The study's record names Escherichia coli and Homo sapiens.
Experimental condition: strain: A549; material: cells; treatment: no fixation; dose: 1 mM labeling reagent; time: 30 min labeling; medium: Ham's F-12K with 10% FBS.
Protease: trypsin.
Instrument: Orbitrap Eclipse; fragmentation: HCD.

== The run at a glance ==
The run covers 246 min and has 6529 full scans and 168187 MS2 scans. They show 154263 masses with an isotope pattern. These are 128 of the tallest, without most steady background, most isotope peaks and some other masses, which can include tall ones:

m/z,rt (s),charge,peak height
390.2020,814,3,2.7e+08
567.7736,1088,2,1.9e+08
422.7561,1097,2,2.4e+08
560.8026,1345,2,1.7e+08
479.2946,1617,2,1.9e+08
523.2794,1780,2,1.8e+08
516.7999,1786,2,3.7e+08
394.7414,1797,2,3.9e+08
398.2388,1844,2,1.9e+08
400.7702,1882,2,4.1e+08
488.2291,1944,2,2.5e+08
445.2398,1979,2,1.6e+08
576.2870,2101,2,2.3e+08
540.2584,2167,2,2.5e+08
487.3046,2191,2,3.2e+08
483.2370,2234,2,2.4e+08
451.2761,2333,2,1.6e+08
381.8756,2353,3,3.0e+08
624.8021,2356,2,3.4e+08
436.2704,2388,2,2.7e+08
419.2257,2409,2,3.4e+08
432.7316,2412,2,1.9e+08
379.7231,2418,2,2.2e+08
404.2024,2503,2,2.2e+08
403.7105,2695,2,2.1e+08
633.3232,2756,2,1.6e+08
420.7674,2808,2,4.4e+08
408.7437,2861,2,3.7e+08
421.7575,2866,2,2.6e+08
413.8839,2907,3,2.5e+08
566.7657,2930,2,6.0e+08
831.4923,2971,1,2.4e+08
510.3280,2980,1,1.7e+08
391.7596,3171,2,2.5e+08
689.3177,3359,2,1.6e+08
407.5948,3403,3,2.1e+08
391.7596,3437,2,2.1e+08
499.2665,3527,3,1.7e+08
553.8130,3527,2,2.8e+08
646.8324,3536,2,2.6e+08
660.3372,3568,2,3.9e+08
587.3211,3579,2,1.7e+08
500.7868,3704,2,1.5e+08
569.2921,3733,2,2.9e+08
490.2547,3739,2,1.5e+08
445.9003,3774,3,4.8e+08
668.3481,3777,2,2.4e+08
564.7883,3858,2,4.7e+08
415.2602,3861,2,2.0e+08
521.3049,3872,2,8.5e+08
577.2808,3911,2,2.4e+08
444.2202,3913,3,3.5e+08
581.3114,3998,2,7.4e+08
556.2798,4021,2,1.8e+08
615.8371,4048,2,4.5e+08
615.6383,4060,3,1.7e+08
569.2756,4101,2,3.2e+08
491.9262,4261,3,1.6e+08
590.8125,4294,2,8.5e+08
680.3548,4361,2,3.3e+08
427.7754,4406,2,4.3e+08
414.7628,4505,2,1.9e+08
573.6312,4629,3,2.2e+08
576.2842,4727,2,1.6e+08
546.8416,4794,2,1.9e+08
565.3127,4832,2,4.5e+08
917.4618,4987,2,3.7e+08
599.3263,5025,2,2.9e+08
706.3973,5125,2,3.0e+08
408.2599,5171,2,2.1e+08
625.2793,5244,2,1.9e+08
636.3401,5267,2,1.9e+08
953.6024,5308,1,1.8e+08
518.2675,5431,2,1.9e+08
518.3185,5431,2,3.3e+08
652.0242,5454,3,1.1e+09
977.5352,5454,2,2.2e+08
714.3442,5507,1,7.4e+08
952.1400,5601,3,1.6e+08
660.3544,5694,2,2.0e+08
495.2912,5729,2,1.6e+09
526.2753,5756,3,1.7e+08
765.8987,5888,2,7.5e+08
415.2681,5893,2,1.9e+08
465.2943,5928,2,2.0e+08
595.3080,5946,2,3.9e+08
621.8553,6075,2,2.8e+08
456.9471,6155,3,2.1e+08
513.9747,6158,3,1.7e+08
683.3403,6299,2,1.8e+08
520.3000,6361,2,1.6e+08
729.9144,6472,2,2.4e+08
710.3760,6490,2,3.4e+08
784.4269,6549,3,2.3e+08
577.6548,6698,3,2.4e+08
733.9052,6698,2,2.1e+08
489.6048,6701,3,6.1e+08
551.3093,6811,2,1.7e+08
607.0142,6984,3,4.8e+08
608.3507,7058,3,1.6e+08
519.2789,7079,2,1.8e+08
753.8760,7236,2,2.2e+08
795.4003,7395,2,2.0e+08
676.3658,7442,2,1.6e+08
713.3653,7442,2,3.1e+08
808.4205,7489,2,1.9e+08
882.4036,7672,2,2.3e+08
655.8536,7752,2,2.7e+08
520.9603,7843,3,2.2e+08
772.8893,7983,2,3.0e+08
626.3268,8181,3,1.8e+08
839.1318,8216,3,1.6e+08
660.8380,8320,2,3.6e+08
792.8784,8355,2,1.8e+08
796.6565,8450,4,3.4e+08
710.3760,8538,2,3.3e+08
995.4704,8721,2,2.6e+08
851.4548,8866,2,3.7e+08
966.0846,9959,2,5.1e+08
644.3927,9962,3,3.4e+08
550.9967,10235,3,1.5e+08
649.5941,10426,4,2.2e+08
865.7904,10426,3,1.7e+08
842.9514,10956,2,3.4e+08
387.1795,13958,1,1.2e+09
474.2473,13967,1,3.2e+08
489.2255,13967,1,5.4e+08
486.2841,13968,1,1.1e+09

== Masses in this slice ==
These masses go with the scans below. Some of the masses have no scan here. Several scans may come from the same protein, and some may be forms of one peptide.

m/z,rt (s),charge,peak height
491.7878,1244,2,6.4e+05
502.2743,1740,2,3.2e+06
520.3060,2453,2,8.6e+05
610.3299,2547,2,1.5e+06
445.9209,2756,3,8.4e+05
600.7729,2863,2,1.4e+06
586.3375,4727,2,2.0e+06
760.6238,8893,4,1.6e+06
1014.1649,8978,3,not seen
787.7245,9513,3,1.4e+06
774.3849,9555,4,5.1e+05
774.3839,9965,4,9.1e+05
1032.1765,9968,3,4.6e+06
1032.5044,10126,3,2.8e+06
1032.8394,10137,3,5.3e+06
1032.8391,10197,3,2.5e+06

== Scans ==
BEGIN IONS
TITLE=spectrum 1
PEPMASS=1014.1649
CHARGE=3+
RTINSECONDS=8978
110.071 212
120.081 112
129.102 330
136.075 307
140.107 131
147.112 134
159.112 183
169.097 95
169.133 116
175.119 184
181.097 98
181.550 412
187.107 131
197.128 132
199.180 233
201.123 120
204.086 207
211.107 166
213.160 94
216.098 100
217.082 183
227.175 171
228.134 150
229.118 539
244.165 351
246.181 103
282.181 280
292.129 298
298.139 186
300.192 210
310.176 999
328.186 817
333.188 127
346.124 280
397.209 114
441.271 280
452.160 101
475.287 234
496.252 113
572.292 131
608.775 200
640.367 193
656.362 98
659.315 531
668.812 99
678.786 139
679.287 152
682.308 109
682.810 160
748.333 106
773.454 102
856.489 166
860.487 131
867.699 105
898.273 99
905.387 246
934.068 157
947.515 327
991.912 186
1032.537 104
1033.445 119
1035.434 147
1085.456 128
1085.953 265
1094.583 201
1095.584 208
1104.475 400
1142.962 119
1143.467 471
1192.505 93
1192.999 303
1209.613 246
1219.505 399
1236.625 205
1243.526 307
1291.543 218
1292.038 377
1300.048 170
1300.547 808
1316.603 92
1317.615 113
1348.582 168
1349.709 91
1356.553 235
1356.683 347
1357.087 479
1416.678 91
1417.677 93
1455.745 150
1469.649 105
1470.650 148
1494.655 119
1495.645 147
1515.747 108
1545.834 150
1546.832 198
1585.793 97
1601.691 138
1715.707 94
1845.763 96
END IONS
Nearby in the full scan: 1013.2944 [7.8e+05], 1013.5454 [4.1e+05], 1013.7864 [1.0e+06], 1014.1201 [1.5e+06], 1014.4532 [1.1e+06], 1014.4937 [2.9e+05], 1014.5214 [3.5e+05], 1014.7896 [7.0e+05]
Annotation: 147.112 y1 +K | 244.165 y2 +P | 640.367 y6 | 1032.537 y10 | 1236.625 y12 +GF | 1349.709 y13 +L | 1545.834 y15 +PV | 292.129 b2 +YQ | 452.160 b3 +C(cam) | 608.775 b10++ | 682.308 b11++ +F | 1494.655 b12 +M | 129.102 y1-H2O | 110.071 imm(H) | 120.081 imm(F) | 136.075 imm(Y) | 682.810 b11++ M+1 | 1546.832 y15 M+1
Best candidate: YQC(cam)VKLN(deam)DGHFMPVLGFGTYAPAEVPK via the M+1 peak (toss-up)
Protein: Aldo-keto reductase family 1 member C1 (AKR1C1, Q04828) (or a close relative), if the peptide is right

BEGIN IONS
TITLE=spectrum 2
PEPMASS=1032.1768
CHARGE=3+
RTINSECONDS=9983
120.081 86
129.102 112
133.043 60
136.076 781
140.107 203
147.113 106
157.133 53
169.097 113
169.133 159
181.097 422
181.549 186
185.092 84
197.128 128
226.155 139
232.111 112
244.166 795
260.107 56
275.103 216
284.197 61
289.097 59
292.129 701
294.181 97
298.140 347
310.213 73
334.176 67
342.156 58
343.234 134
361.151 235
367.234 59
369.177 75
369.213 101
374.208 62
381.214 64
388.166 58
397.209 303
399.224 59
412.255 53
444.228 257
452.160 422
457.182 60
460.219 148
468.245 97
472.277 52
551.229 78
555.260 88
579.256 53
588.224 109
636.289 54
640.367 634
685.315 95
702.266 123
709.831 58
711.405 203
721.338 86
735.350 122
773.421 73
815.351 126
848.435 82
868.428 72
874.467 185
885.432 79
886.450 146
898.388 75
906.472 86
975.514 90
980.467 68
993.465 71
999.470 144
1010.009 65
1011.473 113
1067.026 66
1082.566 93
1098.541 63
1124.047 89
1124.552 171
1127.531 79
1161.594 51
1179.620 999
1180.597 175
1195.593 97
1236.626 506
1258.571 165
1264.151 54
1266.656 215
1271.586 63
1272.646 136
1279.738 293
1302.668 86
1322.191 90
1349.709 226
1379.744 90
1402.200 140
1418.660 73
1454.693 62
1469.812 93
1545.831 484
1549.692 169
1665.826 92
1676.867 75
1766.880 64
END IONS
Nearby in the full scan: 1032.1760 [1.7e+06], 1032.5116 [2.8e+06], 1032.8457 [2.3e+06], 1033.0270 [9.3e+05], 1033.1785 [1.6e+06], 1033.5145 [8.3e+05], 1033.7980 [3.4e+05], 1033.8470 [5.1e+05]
Annotation: 147.113 y1 +K | 244.166 y2 +P | 343.234 y3 +V | 472.277 y4 +E | 640.367 y6 +PA | 711.405 y7 +A | 874.467 y8 +Y | 975.514 y9 +T | 1236.626 y12 +GFG | 1349.709 y13 +L | 1545.831 y15 +PV | 773.421 y15++ | 1676.867 y16 +M | 1067.026 y20++ | 1124.047 y21++ +N | 1180.597 y22++ +L | 1272.646 y23++ +K(prop) | 1322.191 y24++ +V | 1402.200 y25++ +C(cam) | 292.129 b2 +YQ | 452.160 b3 +C(cam) | 551.229 b4 +V | 735.350 b5 +K(prop) | 848.435 b6 +L | 1271.586 b10 | 636.289 b10++ | 1418.660 b11 +F | 709.831 b11++ | 1549.692 b12 +M | 129.102 y1-H2O | 226.155 y2-H2O | 1161.594 y11-H2O | 275.103 b2-NH3 | 169.097 internal AP | 169.133 internal PV-CO | 197.128 internal PV | 232.111 internal C(cam)V-CO | 260.107 internal C(cam)V | 284.197 internal VK(prop) | 289.097 internal QC(cam) | 298.140 internal PAE | 310.213 internal PVL | 342.156 internal GHF | 367.234 internal PVLG | 369.177 internal APAE | 388.166 internal QC(cam)V | 397.209 internal PAEV | 412.255 internal K(prop)LN | 444.228 internal C(cam)VK(prop) | 457.182 internal DGHF | 120.081 imm(F) | 133.043 imm(C(cam)) | 136.076 imm(Y) | 1124.552 y21++ M+1
Best candidate: YQC(cam)VK(prop)LNDGHFMPVLGFGTYAPAEVPK (very likely)
Protein: Aldo-keto reductase family 1 member C1 (AKR1C1, Q04828) (or a close relative)

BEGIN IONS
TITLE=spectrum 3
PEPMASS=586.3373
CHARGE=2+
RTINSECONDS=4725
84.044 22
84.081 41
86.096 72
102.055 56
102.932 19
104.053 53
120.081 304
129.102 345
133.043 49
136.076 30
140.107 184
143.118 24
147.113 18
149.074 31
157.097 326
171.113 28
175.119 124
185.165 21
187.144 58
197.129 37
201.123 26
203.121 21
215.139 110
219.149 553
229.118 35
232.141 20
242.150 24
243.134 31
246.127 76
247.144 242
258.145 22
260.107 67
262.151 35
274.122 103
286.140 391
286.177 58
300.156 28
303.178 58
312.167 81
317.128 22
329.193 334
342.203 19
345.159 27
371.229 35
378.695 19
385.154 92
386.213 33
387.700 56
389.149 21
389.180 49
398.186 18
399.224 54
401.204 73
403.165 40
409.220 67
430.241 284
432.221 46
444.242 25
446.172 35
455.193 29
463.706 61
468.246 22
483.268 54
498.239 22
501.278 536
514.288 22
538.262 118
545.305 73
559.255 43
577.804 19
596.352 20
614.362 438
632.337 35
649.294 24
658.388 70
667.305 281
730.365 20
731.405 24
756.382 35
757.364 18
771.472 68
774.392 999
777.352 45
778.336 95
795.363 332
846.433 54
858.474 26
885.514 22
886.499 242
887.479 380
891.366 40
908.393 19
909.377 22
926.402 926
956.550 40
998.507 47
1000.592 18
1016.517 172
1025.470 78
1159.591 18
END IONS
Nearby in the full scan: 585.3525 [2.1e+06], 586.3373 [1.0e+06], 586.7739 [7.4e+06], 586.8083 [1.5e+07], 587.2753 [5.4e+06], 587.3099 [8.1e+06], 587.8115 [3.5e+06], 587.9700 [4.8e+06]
Annotation: 175.119 y1 +R | 303.178 y2 +Q | 432.221 y3 +E | 545.305 y4 +I | 658.388 y5 +I | 771.472 y6 +L | 886.499 y7 +D | 286.177 b2 +TK(prop) | 401.204 b3 +D | 514.288 b4 +L | 84.044 imm(E-H2O) | 86.096 imm(L/I) | 102.055 imm(E)
Best candidate: TK(prop)DLIIEQR (toss-up)
Protein: Vigilin (HDLBP, Q00341), if the peptide is right

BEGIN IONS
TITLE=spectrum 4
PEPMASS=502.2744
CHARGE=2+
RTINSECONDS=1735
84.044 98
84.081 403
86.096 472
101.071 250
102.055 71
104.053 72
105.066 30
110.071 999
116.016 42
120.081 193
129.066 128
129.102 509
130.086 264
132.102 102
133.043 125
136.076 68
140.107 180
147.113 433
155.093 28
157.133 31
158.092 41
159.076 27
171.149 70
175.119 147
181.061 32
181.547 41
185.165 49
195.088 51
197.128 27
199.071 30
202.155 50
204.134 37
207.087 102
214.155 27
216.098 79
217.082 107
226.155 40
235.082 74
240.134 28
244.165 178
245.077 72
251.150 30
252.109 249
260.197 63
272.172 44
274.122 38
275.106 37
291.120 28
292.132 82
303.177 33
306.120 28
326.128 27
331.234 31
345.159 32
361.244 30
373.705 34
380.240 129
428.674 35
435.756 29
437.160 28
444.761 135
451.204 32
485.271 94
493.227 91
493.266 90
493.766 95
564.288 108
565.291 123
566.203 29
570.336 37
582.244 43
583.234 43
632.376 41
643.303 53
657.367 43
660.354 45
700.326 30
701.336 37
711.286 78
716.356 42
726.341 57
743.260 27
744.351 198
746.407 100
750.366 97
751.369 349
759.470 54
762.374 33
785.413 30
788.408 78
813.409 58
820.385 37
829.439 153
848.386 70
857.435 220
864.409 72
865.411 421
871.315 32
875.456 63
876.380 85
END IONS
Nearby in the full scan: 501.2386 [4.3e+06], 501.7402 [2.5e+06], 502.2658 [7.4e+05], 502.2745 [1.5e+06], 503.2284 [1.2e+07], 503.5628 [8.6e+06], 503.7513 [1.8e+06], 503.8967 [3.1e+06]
Annotation: 147.113 y1 +K | 331.234 y2 +K(prop) | 746.407 y6 | 373.705 y6++ | 857.435 b7 | 129.102 y1-H2O | 130.086 y1-NH3 | 240.134 b2-H2O | 829.439 a7 | 493.266 prec-H2O++ | 493.766 prec-NH3++ | 84.044 imm(E-H2O) | 84.081 imm(K-NH3) | 101.071 imm(Q) | 102.055 imm(E)
Best candidate: KESEQAK(prop)K (toss-up) / DELRETLK (long shot)
Protein: Ubiquitin carboxyl-terminal hydrolase 8 (USP8, P40818), if the peptide is right

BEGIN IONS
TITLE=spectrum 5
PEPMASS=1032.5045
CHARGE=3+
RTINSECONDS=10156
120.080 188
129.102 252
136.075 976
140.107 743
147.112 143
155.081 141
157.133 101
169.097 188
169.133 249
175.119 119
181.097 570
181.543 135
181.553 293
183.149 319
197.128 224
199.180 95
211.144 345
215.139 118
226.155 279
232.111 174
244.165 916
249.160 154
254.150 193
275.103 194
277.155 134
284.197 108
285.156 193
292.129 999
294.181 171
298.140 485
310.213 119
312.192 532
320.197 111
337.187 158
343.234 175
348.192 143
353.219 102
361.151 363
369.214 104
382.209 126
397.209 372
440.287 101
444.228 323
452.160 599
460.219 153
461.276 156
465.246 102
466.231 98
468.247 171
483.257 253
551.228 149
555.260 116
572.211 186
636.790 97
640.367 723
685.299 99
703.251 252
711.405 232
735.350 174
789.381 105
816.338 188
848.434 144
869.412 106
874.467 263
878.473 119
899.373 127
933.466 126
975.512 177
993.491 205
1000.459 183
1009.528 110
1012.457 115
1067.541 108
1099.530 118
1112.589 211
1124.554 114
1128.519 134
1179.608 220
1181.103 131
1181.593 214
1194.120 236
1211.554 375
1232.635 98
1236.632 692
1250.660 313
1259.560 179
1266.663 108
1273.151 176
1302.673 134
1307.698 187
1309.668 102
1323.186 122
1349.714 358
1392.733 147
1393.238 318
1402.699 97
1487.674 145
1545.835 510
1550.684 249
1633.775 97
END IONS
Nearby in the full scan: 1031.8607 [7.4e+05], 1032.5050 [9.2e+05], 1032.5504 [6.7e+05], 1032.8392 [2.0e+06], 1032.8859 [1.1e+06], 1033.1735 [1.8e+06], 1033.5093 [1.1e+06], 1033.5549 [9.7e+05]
Annotation: 147.112 y1 +K | 244.165 y2 +P | 343.234 y3 +V | 640.367 y6 +PAE | 711.405 y7 +A | 874.467 y8 +Y | 975.512 y9 +T | 1179.608 y11 +FG | 1236.632 y12 +G | 1349.714 y13 +L | 1545.835 y15 +PV | 1273.151 y23++ | 1402.699 y25++ +C(cam)V | 292.129 b2 +YQ | 452.160 b3 +C(cam) | 551.228 b4 +V | 636.790 b10++ | 1550.684 b12 +FM | 129.102 y1-H2O | 226.155 y2-H2O | 275.103 b2-NH3 | 298.140 internal PAE | 310.213 internal PVL | 397.209 internal PAEV | 120.080 imm(F) | 136.075 imm(Y)
Best candidate: YQC(cam)VK(cam)LNDGHFMPVLGFGTYAPAEVPK (toss-up) / YQC(cam)VKLNDGH(cam)FMPVLGFGTYAPAEVPK (long shot) / YQC(cam)VKLND(cam)GHFMPVLGFGTYAPAEVPK (long shot)
Protein: Aldo-keto reductase family 1 member C1 (AKR1C1, Q04828) (or a close relative), if the peptide is right

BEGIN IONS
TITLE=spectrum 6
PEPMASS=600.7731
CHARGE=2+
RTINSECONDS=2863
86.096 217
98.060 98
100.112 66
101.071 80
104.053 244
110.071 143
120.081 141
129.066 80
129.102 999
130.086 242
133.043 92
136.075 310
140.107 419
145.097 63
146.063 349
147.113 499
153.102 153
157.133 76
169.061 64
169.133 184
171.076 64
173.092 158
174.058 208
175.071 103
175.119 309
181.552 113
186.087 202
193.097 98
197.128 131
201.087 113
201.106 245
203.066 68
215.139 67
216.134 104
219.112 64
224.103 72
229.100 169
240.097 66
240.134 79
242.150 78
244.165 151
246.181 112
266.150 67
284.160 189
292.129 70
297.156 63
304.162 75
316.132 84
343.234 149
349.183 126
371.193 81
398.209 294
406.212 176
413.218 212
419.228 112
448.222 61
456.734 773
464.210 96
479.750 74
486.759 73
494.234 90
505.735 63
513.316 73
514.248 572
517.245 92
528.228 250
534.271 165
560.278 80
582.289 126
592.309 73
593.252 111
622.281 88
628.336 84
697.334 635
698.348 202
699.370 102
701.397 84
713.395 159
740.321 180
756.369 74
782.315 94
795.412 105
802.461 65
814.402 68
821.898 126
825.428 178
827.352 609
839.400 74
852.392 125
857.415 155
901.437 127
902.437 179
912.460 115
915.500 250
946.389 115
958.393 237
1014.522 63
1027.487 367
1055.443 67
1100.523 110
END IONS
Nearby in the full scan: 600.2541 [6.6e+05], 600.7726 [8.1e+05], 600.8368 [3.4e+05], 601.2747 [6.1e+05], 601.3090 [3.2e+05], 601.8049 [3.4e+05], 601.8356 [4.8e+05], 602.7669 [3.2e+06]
Annotation: 147.113 y1 +K | 246.181 y2 +V | 406.212 y3 +C(cam) | 534.271 y4 +Q | 697.334 y5 +Y | 825.428 y6 +K | 413.218 y6++ | 912.460 y7 +S | 456.734 y7++ | 1027.487 y8 +D | 514.248 y8++ | 174.058 b1 +(ac)-M | 129.102 y1-H2O | 130.086 y1-NH3 | 517.245 y4-NH3 | 448.222 y7-NH3++ | 505.735 y8-NH3++ | 146.063 a1 | 101.071 imm(Q) | 104.053 imm(M) | 133.043 imm(C(cam)) | 136.075 imm(Y)
Best candidate: (ac)-MDSKYQC(cam)VK (near certain)
Protein: Aldo-keto reductase family 1 member C1 (AKR1C1, Q04828) (or a close relative)
Apparently also in the isolation window: GAIDHYVTPVK, 2+, precursor 600.32. Ions: 129.066 b2 | 242.150 b3 | 343.234 y3 | 494.234 b5 | 756.369 b7 | 857.415 b8

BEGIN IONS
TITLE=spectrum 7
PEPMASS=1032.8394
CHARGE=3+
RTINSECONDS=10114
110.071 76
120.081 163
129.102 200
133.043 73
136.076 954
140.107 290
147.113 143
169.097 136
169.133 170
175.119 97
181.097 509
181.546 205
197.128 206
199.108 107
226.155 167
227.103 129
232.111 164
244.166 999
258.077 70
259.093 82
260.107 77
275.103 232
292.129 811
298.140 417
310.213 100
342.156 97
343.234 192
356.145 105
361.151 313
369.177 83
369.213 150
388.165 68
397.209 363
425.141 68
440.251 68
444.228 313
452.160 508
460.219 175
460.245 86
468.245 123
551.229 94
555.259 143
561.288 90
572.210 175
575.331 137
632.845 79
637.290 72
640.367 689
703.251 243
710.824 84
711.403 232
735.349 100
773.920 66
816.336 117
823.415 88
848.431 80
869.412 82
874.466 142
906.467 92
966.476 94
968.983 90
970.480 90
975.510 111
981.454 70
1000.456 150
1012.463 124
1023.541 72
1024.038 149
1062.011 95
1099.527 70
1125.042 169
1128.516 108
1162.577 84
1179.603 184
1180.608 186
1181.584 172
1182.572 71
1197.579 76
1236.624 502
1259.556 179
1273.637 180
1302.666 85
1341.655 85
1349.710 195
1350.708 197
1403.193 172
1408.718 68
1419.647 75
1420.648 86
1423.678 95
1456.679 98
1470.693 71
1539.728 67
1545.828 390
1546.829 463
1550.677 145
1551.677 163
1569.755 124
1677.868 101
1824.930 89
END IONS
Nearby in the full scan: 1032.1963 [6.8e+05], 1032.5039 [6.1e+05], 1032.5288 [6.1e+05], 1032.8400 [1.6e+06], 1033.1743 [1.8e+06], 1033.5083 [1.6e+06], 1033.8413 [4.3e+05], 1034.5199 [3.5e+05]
Relative to scan 2, the neutral mass is about 1.99 Da heavier. Shared peaks include that scan's y3, y6, y7, y8, y9, y12, y13 and y15. Shifted by that mass, divided by the ion's charge: that scan's b10++ to 637.290, b11++ to 710.824, b12 to 1551.677, y23++ to 1273.637, y25++ to 1403.193.
Annotation: 147.113 y1 +K | 244.166 y2 +P | 343.234 y3 +V | 640.367 y6 +PAE | 711.403 y7 +A | 874.466 y8 +Y | 975.510 y9 +T | 1179.603 y11 +FG | 1236.624 y12 +G | 1349.710 y13 +L | 1545.828 y15 +PV | 1273.637 y23++ | 1403.193 y25++ +C(cam)V | 292.129 b2 +YQ | 452.160 b3 +C(cam) | 551.229 b4 +V | 637.290 b10++ | 710.824 b11++ +F | 1551.677 b12 +M | 129.102 y1-H2O | 226.155 y2-H2O | 1162.577 y11-NH3 | 275.103 b2-NH3 | 169.097 internal AP | 169.133 internal PV-CO | 197.128 internal PV | 232.111 internal C(cam)V-CO | 260.107 internal C(cam)V | 298.140 internal PAE | 310.213 internal PVL | 342.156 internal GHF | 369.177 internal APAE | 388.165 internal QC(cam)V | 397.209 internal PAEV | 110.071 imm(H) | 120.081 imm(F) | 133.043 imm(C(cam)) | 136.076 imm(Y) | 1180.608 y11 M+1 | 1350.708 y13 M+1 | 1546.829 y15 M+1
Best candidate: YQC(cam)VK(cm)LNDGHFMPVLGFGTYAPAEVPK (likely)
Protein: Aldo-keto reductase family 1 member C1 (AKR1C1, Q04828) (or a close relative), if the peptide is right

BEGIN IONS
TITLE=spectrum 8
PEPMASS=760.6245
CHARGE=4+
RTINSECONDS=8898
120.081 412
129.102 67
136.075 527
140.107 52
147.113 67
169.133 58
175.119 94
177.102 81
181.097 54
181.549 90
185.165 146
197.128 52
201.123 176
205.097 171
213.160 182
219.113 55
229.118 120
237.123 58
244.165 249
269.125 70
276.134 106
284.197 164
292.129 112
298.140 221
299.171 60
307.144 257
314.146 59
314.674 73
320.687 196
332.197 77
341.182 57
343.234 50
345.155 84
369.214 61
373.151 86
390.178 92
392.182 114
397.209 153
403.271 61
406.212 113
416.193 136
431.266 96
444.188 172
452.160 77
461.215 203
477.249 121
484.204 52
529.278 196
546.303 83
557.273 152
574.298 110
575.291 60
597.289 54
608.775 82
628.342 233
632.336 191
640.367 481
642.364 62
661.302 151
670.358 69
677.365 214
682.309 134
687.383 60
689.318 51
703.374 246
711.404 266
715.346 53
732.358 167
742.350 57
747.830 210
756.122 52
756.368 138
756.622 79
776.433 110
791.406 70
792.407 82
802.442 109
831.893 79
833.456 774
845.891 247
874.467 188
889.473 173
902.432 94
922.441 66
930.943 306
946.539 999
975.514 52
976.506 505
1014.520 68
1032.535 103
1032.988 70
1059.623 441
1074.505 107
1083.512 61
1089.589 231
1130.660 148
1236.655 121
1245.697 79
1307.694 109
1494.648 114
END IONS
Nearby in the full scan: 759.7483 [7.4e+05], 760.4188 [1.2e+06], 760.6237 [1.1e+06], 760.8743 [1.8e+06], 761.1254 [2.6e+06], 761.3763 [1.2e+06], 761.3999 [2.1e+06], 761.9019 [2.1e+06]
Relative to scan 2, this peptide measures about 55.04 Da lighter. Shared peaks include that scan's b3, y1, y2, y3, y6, y7, y8 and y9. Shifted by that mass, divided by the ion's charge: scan 2's b10++ to 608.775, b11++ to 682.309, b12 to 1494.648.
Annotation: 147.113 y1 +K | 244.165 y2 +P | 343.234 y3 +V | 640.367 y6 +PAE | 320.687 y6++ | 711.404 y7 +A | 874.467 y8 +Y | 975.514 y9 +T | 1032.535 y10 +G | 292.129 b2 +YQ | 452.160 b3 +C(cam) | 792.407 b6 +VKL | 608.775 b10++ | 682.309 b11++ +F | 1494.648 b12 +M | 747.830 b12++ | 845.891 b14++ +PV | 902.432 b15++ +L | 930.943 b16++ +G | 1032.988 b18++ +FG | 1083.512 b19++ +T | 129.102 y1-H2O | 1014.520 y10-H2O | 1074.505 b19-H2O++ | 756.122 prec-H2O++++ | 756.368 prec-NH3++++ | 298.140 internal PAE | 397.209 internal PAEV | 120.081 imm(F) | 136.075 imm(Y) | 756.622 prec-NH3++++ M+1
Best candidate: YQC(cam)VKLN(deam)DGHFMPVLGFGTYAPAEVPK (very likely)
Protein: Aldo-keto reductase family 1 member C1 (AKR1C1, Q04828) (or a close relative)

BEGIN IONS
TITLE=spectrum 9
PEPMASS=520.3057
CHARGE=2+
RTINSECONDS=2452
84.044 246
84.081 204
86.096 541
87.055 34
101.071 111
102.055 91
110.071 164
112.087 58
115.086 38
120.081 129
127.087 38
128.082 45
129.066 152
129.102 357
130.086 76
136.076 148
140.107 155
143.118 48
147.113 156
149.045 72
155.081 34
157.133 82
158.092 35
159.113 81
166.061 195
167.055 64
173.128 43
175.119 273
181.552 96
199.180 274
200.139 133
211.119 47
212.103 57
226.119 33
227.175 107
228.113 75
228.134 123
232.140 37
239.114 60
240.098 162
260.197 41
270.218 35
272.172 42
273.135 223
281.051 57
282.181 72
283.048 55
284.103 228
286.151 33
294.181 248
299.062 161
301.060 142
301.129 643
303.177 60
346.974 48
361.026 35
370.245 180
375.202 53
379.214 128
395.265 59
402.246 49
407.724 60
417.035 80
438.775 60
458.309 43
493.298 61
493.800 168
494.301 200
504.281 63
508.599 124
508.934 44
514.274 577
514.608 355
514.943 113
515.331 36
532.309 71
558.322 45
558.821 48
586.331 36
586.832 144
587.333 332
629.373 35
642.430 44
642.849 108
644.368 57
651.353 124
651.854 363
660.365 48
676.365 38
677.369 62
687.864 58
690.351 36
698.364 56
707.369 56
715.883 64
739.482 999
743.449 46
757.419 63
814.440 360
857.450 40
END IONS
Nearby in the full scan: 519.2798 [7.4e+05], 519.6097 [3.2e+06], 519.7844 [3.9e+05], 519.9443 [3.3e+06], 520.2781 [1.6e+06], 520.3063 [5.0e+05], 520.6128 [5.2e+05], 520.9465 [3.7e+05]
Annotation: 175.119 y1 +R | 232.140 y2 +G | 458.309 y4 +II | 642.430 y5 +K(prop) | 739.482 y6 +P | 370.245 y6++ | 438.775 y7++ +H | 301.129 b2 +YH | 158.092 y1-NH3 | 273.135 a2 | 395.265 internal PK(prop)I | 86.096 imm(L/I) | 110.071 imm(H) | 112.087 imm(R-NH3) | 136.076 imm(Y)
Best candidate: YHPK(prop)IIGR (very likely)
Protein: Vigilin (HDLBP, Q00341)

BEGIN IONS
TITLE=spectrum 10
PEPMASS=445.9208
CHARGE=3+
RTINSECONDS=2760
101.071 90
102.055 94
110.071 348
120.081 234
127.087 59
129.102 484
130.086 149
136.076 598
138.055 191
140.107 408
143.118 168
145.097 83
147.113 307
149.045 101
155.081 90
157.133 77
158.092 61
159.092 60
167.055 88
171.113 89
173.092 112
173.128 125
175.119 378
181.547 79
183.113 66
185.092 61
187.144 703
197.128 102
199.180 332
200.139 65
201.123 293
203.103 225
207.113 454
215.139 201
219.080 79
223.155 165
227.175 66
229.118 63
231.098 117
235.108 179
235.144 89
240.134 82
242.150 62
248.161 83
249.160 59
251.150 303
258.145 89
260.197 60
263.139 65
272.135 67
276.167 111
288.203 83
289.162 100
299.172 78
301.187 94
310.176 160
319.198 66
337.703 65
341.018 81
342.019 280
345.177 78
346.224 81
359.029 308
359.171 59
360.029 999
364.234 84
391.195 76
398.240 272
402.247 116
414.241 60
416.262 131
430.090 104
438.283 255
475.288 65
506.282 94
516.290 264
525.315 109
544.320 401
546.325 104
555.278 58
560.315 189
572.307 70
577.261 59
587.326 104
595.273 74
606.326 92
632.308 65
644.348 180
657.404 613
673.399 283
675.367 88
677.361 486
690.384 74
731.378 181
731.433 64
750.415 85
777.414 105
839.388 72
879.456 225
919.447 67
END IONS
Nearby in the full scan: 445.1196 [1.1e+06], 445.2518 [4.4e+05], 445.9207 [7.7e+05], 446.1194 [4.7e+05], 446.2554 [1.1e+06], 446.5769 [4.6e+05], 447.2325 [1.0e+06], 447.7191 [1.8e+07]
Annotation: 175.119 y1 +R | 289.162 y2 +N | 402.247 y3 +I | 516.290 y4 +N | 587.326 y5 +A | 644.348 y6 +G | 731.378 y7 +S | 251.150 b2 +HL | 364.234 b3 +I | 158.092 y1-NH3 | 272.135 y2-NH3 | 346.224 b3-H2O | 337.703 b6-H2O++ | 223.155 a2 | 110.071 imm(H)
Best candidate: HLIGK(prop)SGANINR (likely)
Protein: Vigilin (HDLBP, Q00341), if the peptide is right

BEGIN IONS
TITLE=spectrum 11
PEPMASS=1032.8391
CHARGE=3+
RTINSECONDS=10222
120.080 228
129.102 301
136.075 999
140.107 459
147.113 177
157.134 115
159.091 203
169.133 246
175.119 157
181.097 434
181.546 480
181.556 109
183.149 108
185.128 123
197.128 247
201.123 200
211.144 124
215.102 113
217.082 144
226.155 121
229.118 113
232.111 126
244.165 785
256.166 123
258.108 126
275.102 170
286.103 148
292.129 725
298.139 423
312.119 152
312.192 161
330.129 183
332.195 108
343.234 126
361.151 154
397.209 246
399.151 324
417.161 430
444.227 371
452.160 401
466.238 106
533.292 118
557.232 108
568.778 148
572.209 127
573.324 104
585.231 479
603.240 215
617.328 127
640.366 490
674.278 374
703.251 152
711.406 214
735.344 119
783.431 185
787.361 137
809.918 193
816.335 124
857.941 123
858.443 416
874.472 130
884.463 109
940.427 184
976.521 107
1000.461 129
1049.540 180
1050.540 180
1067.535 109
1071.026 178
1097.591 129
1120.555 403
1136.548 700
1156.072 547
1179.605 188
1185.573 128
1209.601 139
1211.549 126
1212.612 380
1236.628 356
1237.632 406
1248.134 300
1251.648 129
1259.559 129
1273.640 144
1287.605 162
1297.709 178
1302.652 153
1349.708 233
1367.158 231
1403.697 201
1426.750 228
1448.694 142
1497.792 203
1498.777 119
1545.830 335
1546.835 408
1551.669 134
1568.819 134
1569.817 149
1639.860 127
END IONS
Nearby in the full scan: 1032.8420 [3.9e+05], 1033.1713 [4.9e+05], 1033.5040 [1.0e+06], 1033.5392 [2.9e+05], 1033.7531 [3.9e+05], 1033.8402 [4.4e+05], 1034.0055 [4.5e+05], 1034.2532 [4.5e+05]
Annotation: 147.113 y1 +K | 244.165 y2 +P | 343.234 y3 +V | 640.366 y6 +PAE | 711.406 y7 +A | 874.472 y8 +Y | 1179.605 y11 +FGT | 1236.628 y12 +G | 1349.708 y13 +L | 1545.830 y15 +PV | 1273.640 y23++ | 292.129 b2 +YQ | 452.160 b3 +C(cam) | 1551.669 b12 | 129.102 y1-H2O | 226.155 y2-H2O | 275.102 b2-NH3 | 298.139 internal PAE | 397.209 internal PAEV | 120.080 imm(F) | 136.075 imm(Y) | 1237.632 y12 M+1 | 1546.835 y15 M+1
Best candidate: YQC(cam)VK(cm)LNDGHFMPVLGFGTYAPAEVPK (toss-up)
Protein: Aldo-keto reductase family 1 member C1 (AKR1C1, Q04828) (or a close relative), if the peptide is right

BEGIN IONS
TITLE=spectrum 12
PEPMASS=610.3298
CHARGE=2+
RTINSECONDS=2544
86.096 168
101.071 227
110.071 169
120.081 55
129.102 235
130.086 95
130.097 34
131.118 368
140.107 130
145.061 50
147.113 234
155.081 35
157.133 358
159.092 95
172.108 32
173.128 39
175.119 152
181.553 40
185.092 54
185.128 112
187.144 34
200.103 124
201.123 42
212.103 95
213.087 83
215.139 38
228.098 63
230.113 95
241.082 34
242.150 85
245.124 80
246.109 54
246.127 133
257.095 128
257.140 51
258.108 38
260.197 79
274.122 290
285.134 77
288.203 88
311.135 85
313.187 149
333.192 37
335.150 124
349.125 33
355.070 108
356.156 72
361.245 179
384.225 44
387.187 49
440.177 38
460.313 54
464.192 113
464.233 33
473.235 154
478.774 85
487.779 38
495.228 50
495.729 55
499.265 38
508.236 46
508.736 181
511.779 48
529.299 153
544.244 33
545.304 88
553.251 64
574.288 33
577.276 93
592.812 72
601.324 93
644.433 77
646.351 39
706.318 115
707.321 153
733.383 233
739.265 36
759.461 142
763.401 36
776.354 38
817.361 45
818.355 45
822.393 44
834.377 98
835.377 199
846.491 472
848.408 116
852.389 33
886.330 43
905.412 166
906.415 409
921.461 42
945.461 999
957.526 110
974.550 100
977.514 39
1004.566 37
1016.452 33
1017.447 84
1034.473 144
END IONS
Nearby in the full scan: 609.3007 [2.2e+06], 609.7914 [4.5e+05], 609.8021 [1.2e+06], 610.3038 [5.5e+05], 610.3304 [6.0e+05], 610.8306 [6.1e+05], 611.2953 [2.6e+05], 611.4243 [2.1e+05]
Annotation: 147.113 y1 +K | 260.197 y2 +L | 361.245 y3 +T | 460.313 y4 +V | 644.433 y5 +K(prop) | 759.461 y6 +D | 846.491 y7 +S | 974.550 y8 +Q | 487.779 y8++ | 145.061 b2 +SG | 246.109 b3 +T | 129.102 y1-H2O | 130.086 y1-NH3 | 957.526 y8-NH3 | 478.774 y8-H2O++ | 529.299 y9-H2O++ | 228.098 b3-H2O | 356.156 b4-H2O | 601.324 prec-H2O++ | 387.187 internal SDK(prop) | 86.096 imm(L/I) | 101.071 imm(Q)
Best candidate: SGTQSDK(prop)VTLK (very likely)
Protein: Vigilin (HDLBP, Q00341)

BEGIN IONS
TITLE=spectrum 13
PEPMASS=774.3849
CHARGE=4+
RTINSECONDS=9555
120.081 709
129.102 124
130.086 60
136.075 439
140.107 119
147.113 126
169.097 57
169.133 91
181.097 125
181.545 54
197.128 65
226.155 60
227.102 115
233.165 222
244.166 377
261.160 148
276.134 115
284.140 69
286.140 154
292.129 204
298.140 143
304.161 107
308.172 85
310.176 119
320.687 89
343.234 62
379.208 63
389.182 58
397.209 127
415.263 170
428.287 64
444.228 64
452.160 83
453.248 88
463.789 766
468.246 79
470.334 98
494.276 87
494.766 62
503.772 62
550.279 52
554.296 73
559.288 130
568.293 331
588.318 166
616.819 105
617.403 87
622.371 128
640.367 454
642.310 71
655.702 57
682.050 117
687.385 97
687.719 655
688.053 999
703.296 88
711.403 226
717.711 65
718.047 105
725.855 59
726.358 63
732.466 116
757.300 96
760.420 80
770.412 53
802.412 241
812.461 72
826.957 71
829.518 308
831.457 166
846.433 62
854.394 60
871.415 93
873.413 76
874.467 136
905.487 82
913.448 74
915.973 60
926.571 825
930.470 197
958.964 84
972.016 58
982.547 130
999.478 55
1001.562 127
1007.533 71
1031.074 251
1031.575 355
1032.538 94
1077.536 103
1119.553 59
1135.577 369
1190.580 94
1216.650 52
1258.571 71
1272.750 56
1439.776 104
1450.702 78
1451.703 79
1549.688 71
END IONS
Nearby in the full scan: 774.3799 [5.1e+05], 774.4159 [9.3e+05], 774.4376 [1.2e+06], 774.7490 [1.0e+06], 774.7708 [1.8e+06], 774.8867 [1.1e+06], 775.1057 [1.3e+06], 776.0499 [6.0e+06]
Annotation: 147.113 y1 +K | 244.166 y2 +P | 343.234 y3 +V | 640.367 y6 +PAE | 320.687 y6++ | 711.403 y7 +A | 874.467 y8 +Y | 1032.538 y10 +GT | 292.129 b2 +YQ | 452.160 b3 +C(cam) | 1549.688 b12 | 873.413 b14++ +PV | 129.102 y1-H2O | 130.086 y1-NH3 | 226.155 y2-H2O | 298.140 internal PAE | 397.209 internal PAEV | 444.228 internal C(cam)VK(prop) | 120.081 imm(F) | 136.075 imm(Y)
Best candidate: YQC(cam)VK(prop)LNDGHFMPVLGFGTYAPAEVPK (long shot)
Protein: Aldo-keto reductase family 1 member C1 (AKR1C1, Q04828) (or a close relative), if the peptide is right

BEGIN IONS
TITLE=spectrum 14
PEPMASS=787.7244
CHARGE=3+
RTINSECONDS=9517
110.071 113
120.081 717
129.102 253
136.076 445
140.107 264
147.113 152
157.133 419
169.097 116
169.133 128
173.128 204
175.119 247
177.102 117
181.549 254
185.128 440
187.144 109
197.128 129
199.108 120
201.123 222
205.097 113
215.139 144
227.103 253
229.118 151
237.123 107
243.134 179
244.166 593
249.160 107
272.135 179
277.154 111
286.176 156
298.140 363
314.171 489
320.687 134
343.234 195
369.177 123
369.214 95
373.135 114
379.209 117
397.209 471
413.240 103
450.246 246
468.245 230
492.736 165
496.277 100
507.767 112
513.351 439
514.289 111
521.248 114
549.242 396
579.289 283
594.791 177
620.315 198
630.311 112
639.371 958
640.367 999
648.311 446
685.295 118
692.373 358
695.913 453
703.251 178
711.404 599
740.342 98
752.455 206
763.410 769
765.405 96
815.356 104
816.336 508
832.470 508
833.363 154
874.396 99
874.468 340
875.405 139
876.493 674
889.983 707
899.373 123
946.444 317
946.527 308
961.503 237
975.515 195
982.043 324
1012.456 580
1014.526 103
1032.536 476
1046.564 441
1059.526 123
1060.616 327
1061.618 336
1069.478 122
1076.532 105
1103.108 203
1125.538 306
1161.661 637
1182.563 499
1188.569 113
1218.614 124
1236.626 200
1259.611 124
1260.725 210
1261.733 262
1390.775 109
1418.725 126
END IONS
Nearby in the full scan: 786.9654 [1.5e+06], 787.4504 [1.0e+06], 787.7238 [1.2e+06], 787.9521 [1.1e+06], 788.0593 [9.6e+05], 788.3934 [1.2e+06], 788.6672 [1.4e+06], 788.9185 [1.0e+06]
Against scan 8, the neutral mass is about 678.32 Da lighter. Recurring here: that scan's y2, y3, y6, y6++, y7, y8, y9 and y10. Shifted by that mass: scan 8's b12 to 816.336 (b7 here).
Annotation: 147.113 y1 +K | 244.166 y2 +P | 343.234 y3 +V | 640.367 y6 +PAE | 320.687 y6++ | 711.404 y7 +A | 874.468 y8 +Y | 975.515 y9 +T | 1032.536 y10 +G | 1236.626 y12 +GF | 229.118 b2 +LN(deam) | 685.295 b6 | 816.336 b7 +M | 1012.456 b9 +PV | 1125.538 b10 +L | 1182.563 b11 +G | 129.102 y1-H2O | 1014.526 y10-H2O | 507.767 y10-H2O++ | 1218.614 y12-H2O | 201.123 a2 | 298.140 internal PAE | 369.177 internal APAE | 397.209 internal PAEV | 110.071 imm(H) | 120.081 imm(F) | 136.076 imm(Y)
Best candidate: LN(deam)DGHFMPVLGFGTYAPAEVPK (near certain)
Protein: Aldo-keto reductase family 1 member C1 (AKR1C1, Q04828) (or a close relative)

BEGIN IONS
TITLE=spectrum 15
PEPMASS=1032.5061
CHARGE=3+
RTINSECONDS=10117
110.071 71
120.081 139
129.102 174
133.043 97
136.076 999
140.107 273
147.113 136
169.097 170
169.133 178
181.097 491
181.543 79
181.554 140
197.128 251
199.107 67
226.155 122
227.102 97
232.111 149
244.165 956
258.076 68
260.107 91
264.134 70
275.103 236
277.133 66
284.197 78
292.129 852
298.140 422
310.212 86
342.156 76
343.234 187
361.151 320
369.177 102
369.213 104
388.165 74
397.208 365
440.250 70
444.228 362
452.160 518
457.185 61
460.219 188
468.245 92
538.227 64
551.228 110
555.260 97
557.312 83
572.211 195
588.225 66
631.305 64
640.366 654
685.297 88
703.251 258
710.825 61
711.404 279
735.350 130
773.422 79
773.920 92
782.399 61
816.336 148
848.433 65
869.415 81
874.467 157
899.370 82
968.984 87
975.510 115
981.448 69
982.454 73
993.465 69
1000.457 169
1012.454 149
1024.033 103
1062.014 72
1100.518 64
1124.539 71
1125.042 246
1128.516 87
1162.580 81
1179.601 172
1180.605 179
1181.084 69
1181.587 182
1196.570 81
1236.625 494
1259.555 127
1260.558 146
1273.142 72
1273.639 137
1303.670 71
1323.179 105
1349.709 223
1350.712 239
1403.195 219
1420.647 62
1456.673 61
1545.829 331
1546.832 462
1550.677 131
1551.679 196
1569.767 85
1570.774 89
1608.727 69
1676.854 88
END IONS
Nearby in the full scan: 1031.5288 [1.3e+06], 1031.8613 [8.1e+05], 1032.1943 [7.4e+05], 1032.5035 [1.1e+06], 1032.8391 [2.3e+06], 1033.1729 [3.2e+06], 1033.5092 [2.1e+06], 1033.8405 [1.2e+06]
Relative to scan 2, the neutral mass is about 0.99 Da heavier. The peaks in common include scan 2's y6, y7, y8, y9, y12, y13, y15 and y15++. Moved by the same mass, divided by the ion's charge: that scan's b12 to 1550.677, y23++ to 1273.142.
Annotation: 147.113 y1 +K | 244.165 y2 +P | 343.234 y3 +V | 640.366 y6 +PAE | 711.404 y7 +A | 874.467 y8 +Y | 975.510 y9 +T | 1179.601 y11 +FG | 1236.625 y12 +G | 1349.709 y13 +L | 1545.829 y15 +PV | 773.422 y15++ | 1273.142 y23++ | 292.129 b2 +YQ | 452.160 b3 +C(cam) | 551.228 b4 +V | 1550.677 b12 | 129.102 y1-H2O | 226.155 y2-H2O | 1162.580 y11-NH3 | 275.103 b2-NH3 | 264.134 a2 | 169.097 internal AP | 169.133 internal PV-CO | 197.128 internal PV | 232.111 internal C(cam)V-CO | 260.107 internal C(cam)V | 298.140 internal PAE | 310.212 internal PVL | 342.156 internal GHF | 369.177 internal APAE | 388.165 internal QC(cam)V | 397.208 internal PAEV | 457.185 internal DGHF | 110.071 imm(H) | 120.081 imm(F) | 133.043 imm(C(cam)) | 136.076 imm(Y) | 773.920 y15++ M+1 | 1180.605 y11 M+1 | 1273.639 y23++ M+1 | 1350.712 y13 M+1 | 1546.832 y15 M+1 | 1551.679 b12 M+1
Best candidate: YQC(cam)VK(cam)LNDGHFMPVLGFGTYAPAEVPK (toss-up) / YQC(cam)VKLNDGH(cam)FMPVLGFGTYAPAEVPK (long shot)
Protein: Aldo-keto reductase family 1 member C1 (AKR1C1, Q04828) (or a close relative), if the peptide is right

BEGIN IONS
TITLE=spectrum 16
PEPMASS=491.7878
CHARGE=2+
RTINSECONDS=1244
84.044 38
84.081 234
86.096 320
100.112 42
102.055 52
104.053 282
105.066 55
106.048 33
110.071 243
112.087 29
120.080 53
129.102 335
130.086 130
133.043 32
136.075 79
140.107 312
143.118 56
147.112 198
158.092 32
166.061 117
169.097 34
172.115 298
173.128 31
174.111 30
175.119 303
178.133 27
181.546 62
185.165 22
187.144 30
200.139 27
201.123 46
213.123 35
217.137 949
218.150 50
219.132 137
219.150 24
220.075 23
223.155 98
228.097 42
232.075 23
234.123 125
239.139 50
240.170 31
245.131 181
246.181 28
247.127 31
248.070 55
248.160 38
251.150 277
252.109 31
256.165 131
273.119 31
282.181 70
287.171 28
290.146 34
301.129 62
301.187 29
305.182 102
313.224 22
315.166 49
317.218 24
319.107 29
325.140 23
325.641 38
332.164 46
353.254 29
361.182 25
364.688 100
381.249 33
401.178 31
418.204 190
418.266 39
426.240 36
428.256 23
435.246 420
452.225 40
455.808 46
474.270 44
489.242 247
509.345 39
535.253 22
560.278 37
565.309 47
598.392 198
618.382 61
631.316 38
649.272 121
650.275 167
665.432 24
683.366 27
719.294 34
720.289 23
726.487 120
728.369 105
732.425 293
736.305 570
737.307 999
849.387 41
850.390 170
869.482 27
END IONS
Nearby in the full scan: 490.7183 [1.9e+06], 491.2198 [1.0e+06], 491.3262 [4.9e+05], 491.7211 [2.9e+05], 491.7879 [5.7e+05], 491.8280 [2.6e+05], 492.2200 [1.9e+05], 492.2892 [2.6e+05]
Annotation: 147.112 y1 +K | 248.160 y2 +T | 305.182 y3 +G | 418.266 y4 +I | 618.382 y6 +SL | 732.425 y7 +N | 869.482 y8 +H | 435.246 y8++ | 251.150 b2 +LH | 452.225 b4 +NS | 565.309 b5 +L | 129.102 y1-H2O | 130.086 y1-NH3 | 287.171 y3-H2O | 201.123 y4-NH3++ | 426.240 y8-H2O++ | 223.155 a2 | 315.166 internal NSL | 84.081 imm(K-NH3) | 86.096 imm(L/I) | 110.071 imm(H)
Best candidate: LHNSLIGTK (near certain)
Protein: Vigilin (HDLBP, Q00341)

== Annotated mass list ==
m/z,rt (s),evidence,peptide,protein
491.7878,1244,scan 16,LHNSLIGTK,HDLBP
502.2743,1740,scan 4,KESEQAK(prop)K (only a guess),"USP8, if the peptide is right"
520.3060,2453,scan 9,YHPK(prop)IIGR,HDLBP
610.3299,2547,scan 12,SGTQSDK(prop)VTLK,HDLBP
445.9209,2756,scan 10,HLIGK(prop)SGANINR (uncertain),"HDLBP, if the peptide is right"
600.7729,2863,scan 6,(ac)-MDSKYQC(cam)VK,AKR1C1 (or a close relative)
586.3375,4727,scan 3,TK(prop)DLIIEQR (only a guess),"HDLBP, if the peptide is right"
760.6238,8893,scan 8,YQC(cam)VKLN(deam)DGHFMPVLGFGTYAPAEVPK,AKR1C1 (or a close relative)
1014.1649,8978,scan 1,YQC(cam)VKLN(deam)DGHFMPVLGFGTYAPAEVPK via the M+1 peak (uncertain),"AKR1C1 (or a close relative), if the peptide is right"
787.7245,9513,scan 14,LN(deam)DGHFMPVLGFGTYAPAEVPK,AKR1C1 (or a close relative)
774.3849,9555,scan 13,YQC(cam)VK(prop)LNDGHFMPVLGFGTYAPAEVPK (only a guess),"AKR1C1 (or a close relative), if the peptide is right"
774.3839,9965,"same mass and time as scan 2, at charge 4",YQC(cam)VK(prop)LNDGHFMPVLGFGTYAPAEVPK,AKR1C1 (or a close relative)
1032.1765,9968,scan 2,YQC(cam)VK(prop)LNDGHFMPVLGFGTYAPAEVPK,AKR1C1 (or a close relative)
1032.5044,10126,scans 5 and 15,YQC(cam)VK(cam)LNDGHFMPVLGFGTYAPAEVPK (uncertain),"AKR1C1 (or a close relative), if the peptide is right"
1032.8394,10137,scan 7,YQC(cam)VK(cm)LNDGHFMPVLGFGTYAPAEVPK (uncertain),"AKR1C1 (or a close relative), if the peptide is right"
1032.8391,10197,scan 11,YQC(cam)VK(cm)LNDGHFMPVLGFGTYAPAEVPK (only a guess),"AKR1C1 (or a close relative), if the peptide is right"

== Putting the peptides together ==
- Scans 2, 6, 8 and 14: 3 peptides of Aldo-keto reductase family 1 member C1 (AKR1C1, Q04828). These scans cover residues 1-31 of its 323 residues. Each could also come from a close relative. Scans 1, 5, 7, 11, 13 and 15 may belong here too.
- Scans 9, 12 and 16: 3 peptides of Vigilin (HDLBP, Q00341). These scans cover residues 664-672, 840-850 and 1063-1070 of its 1268 residues. Scans 3 and 10 may belong here too.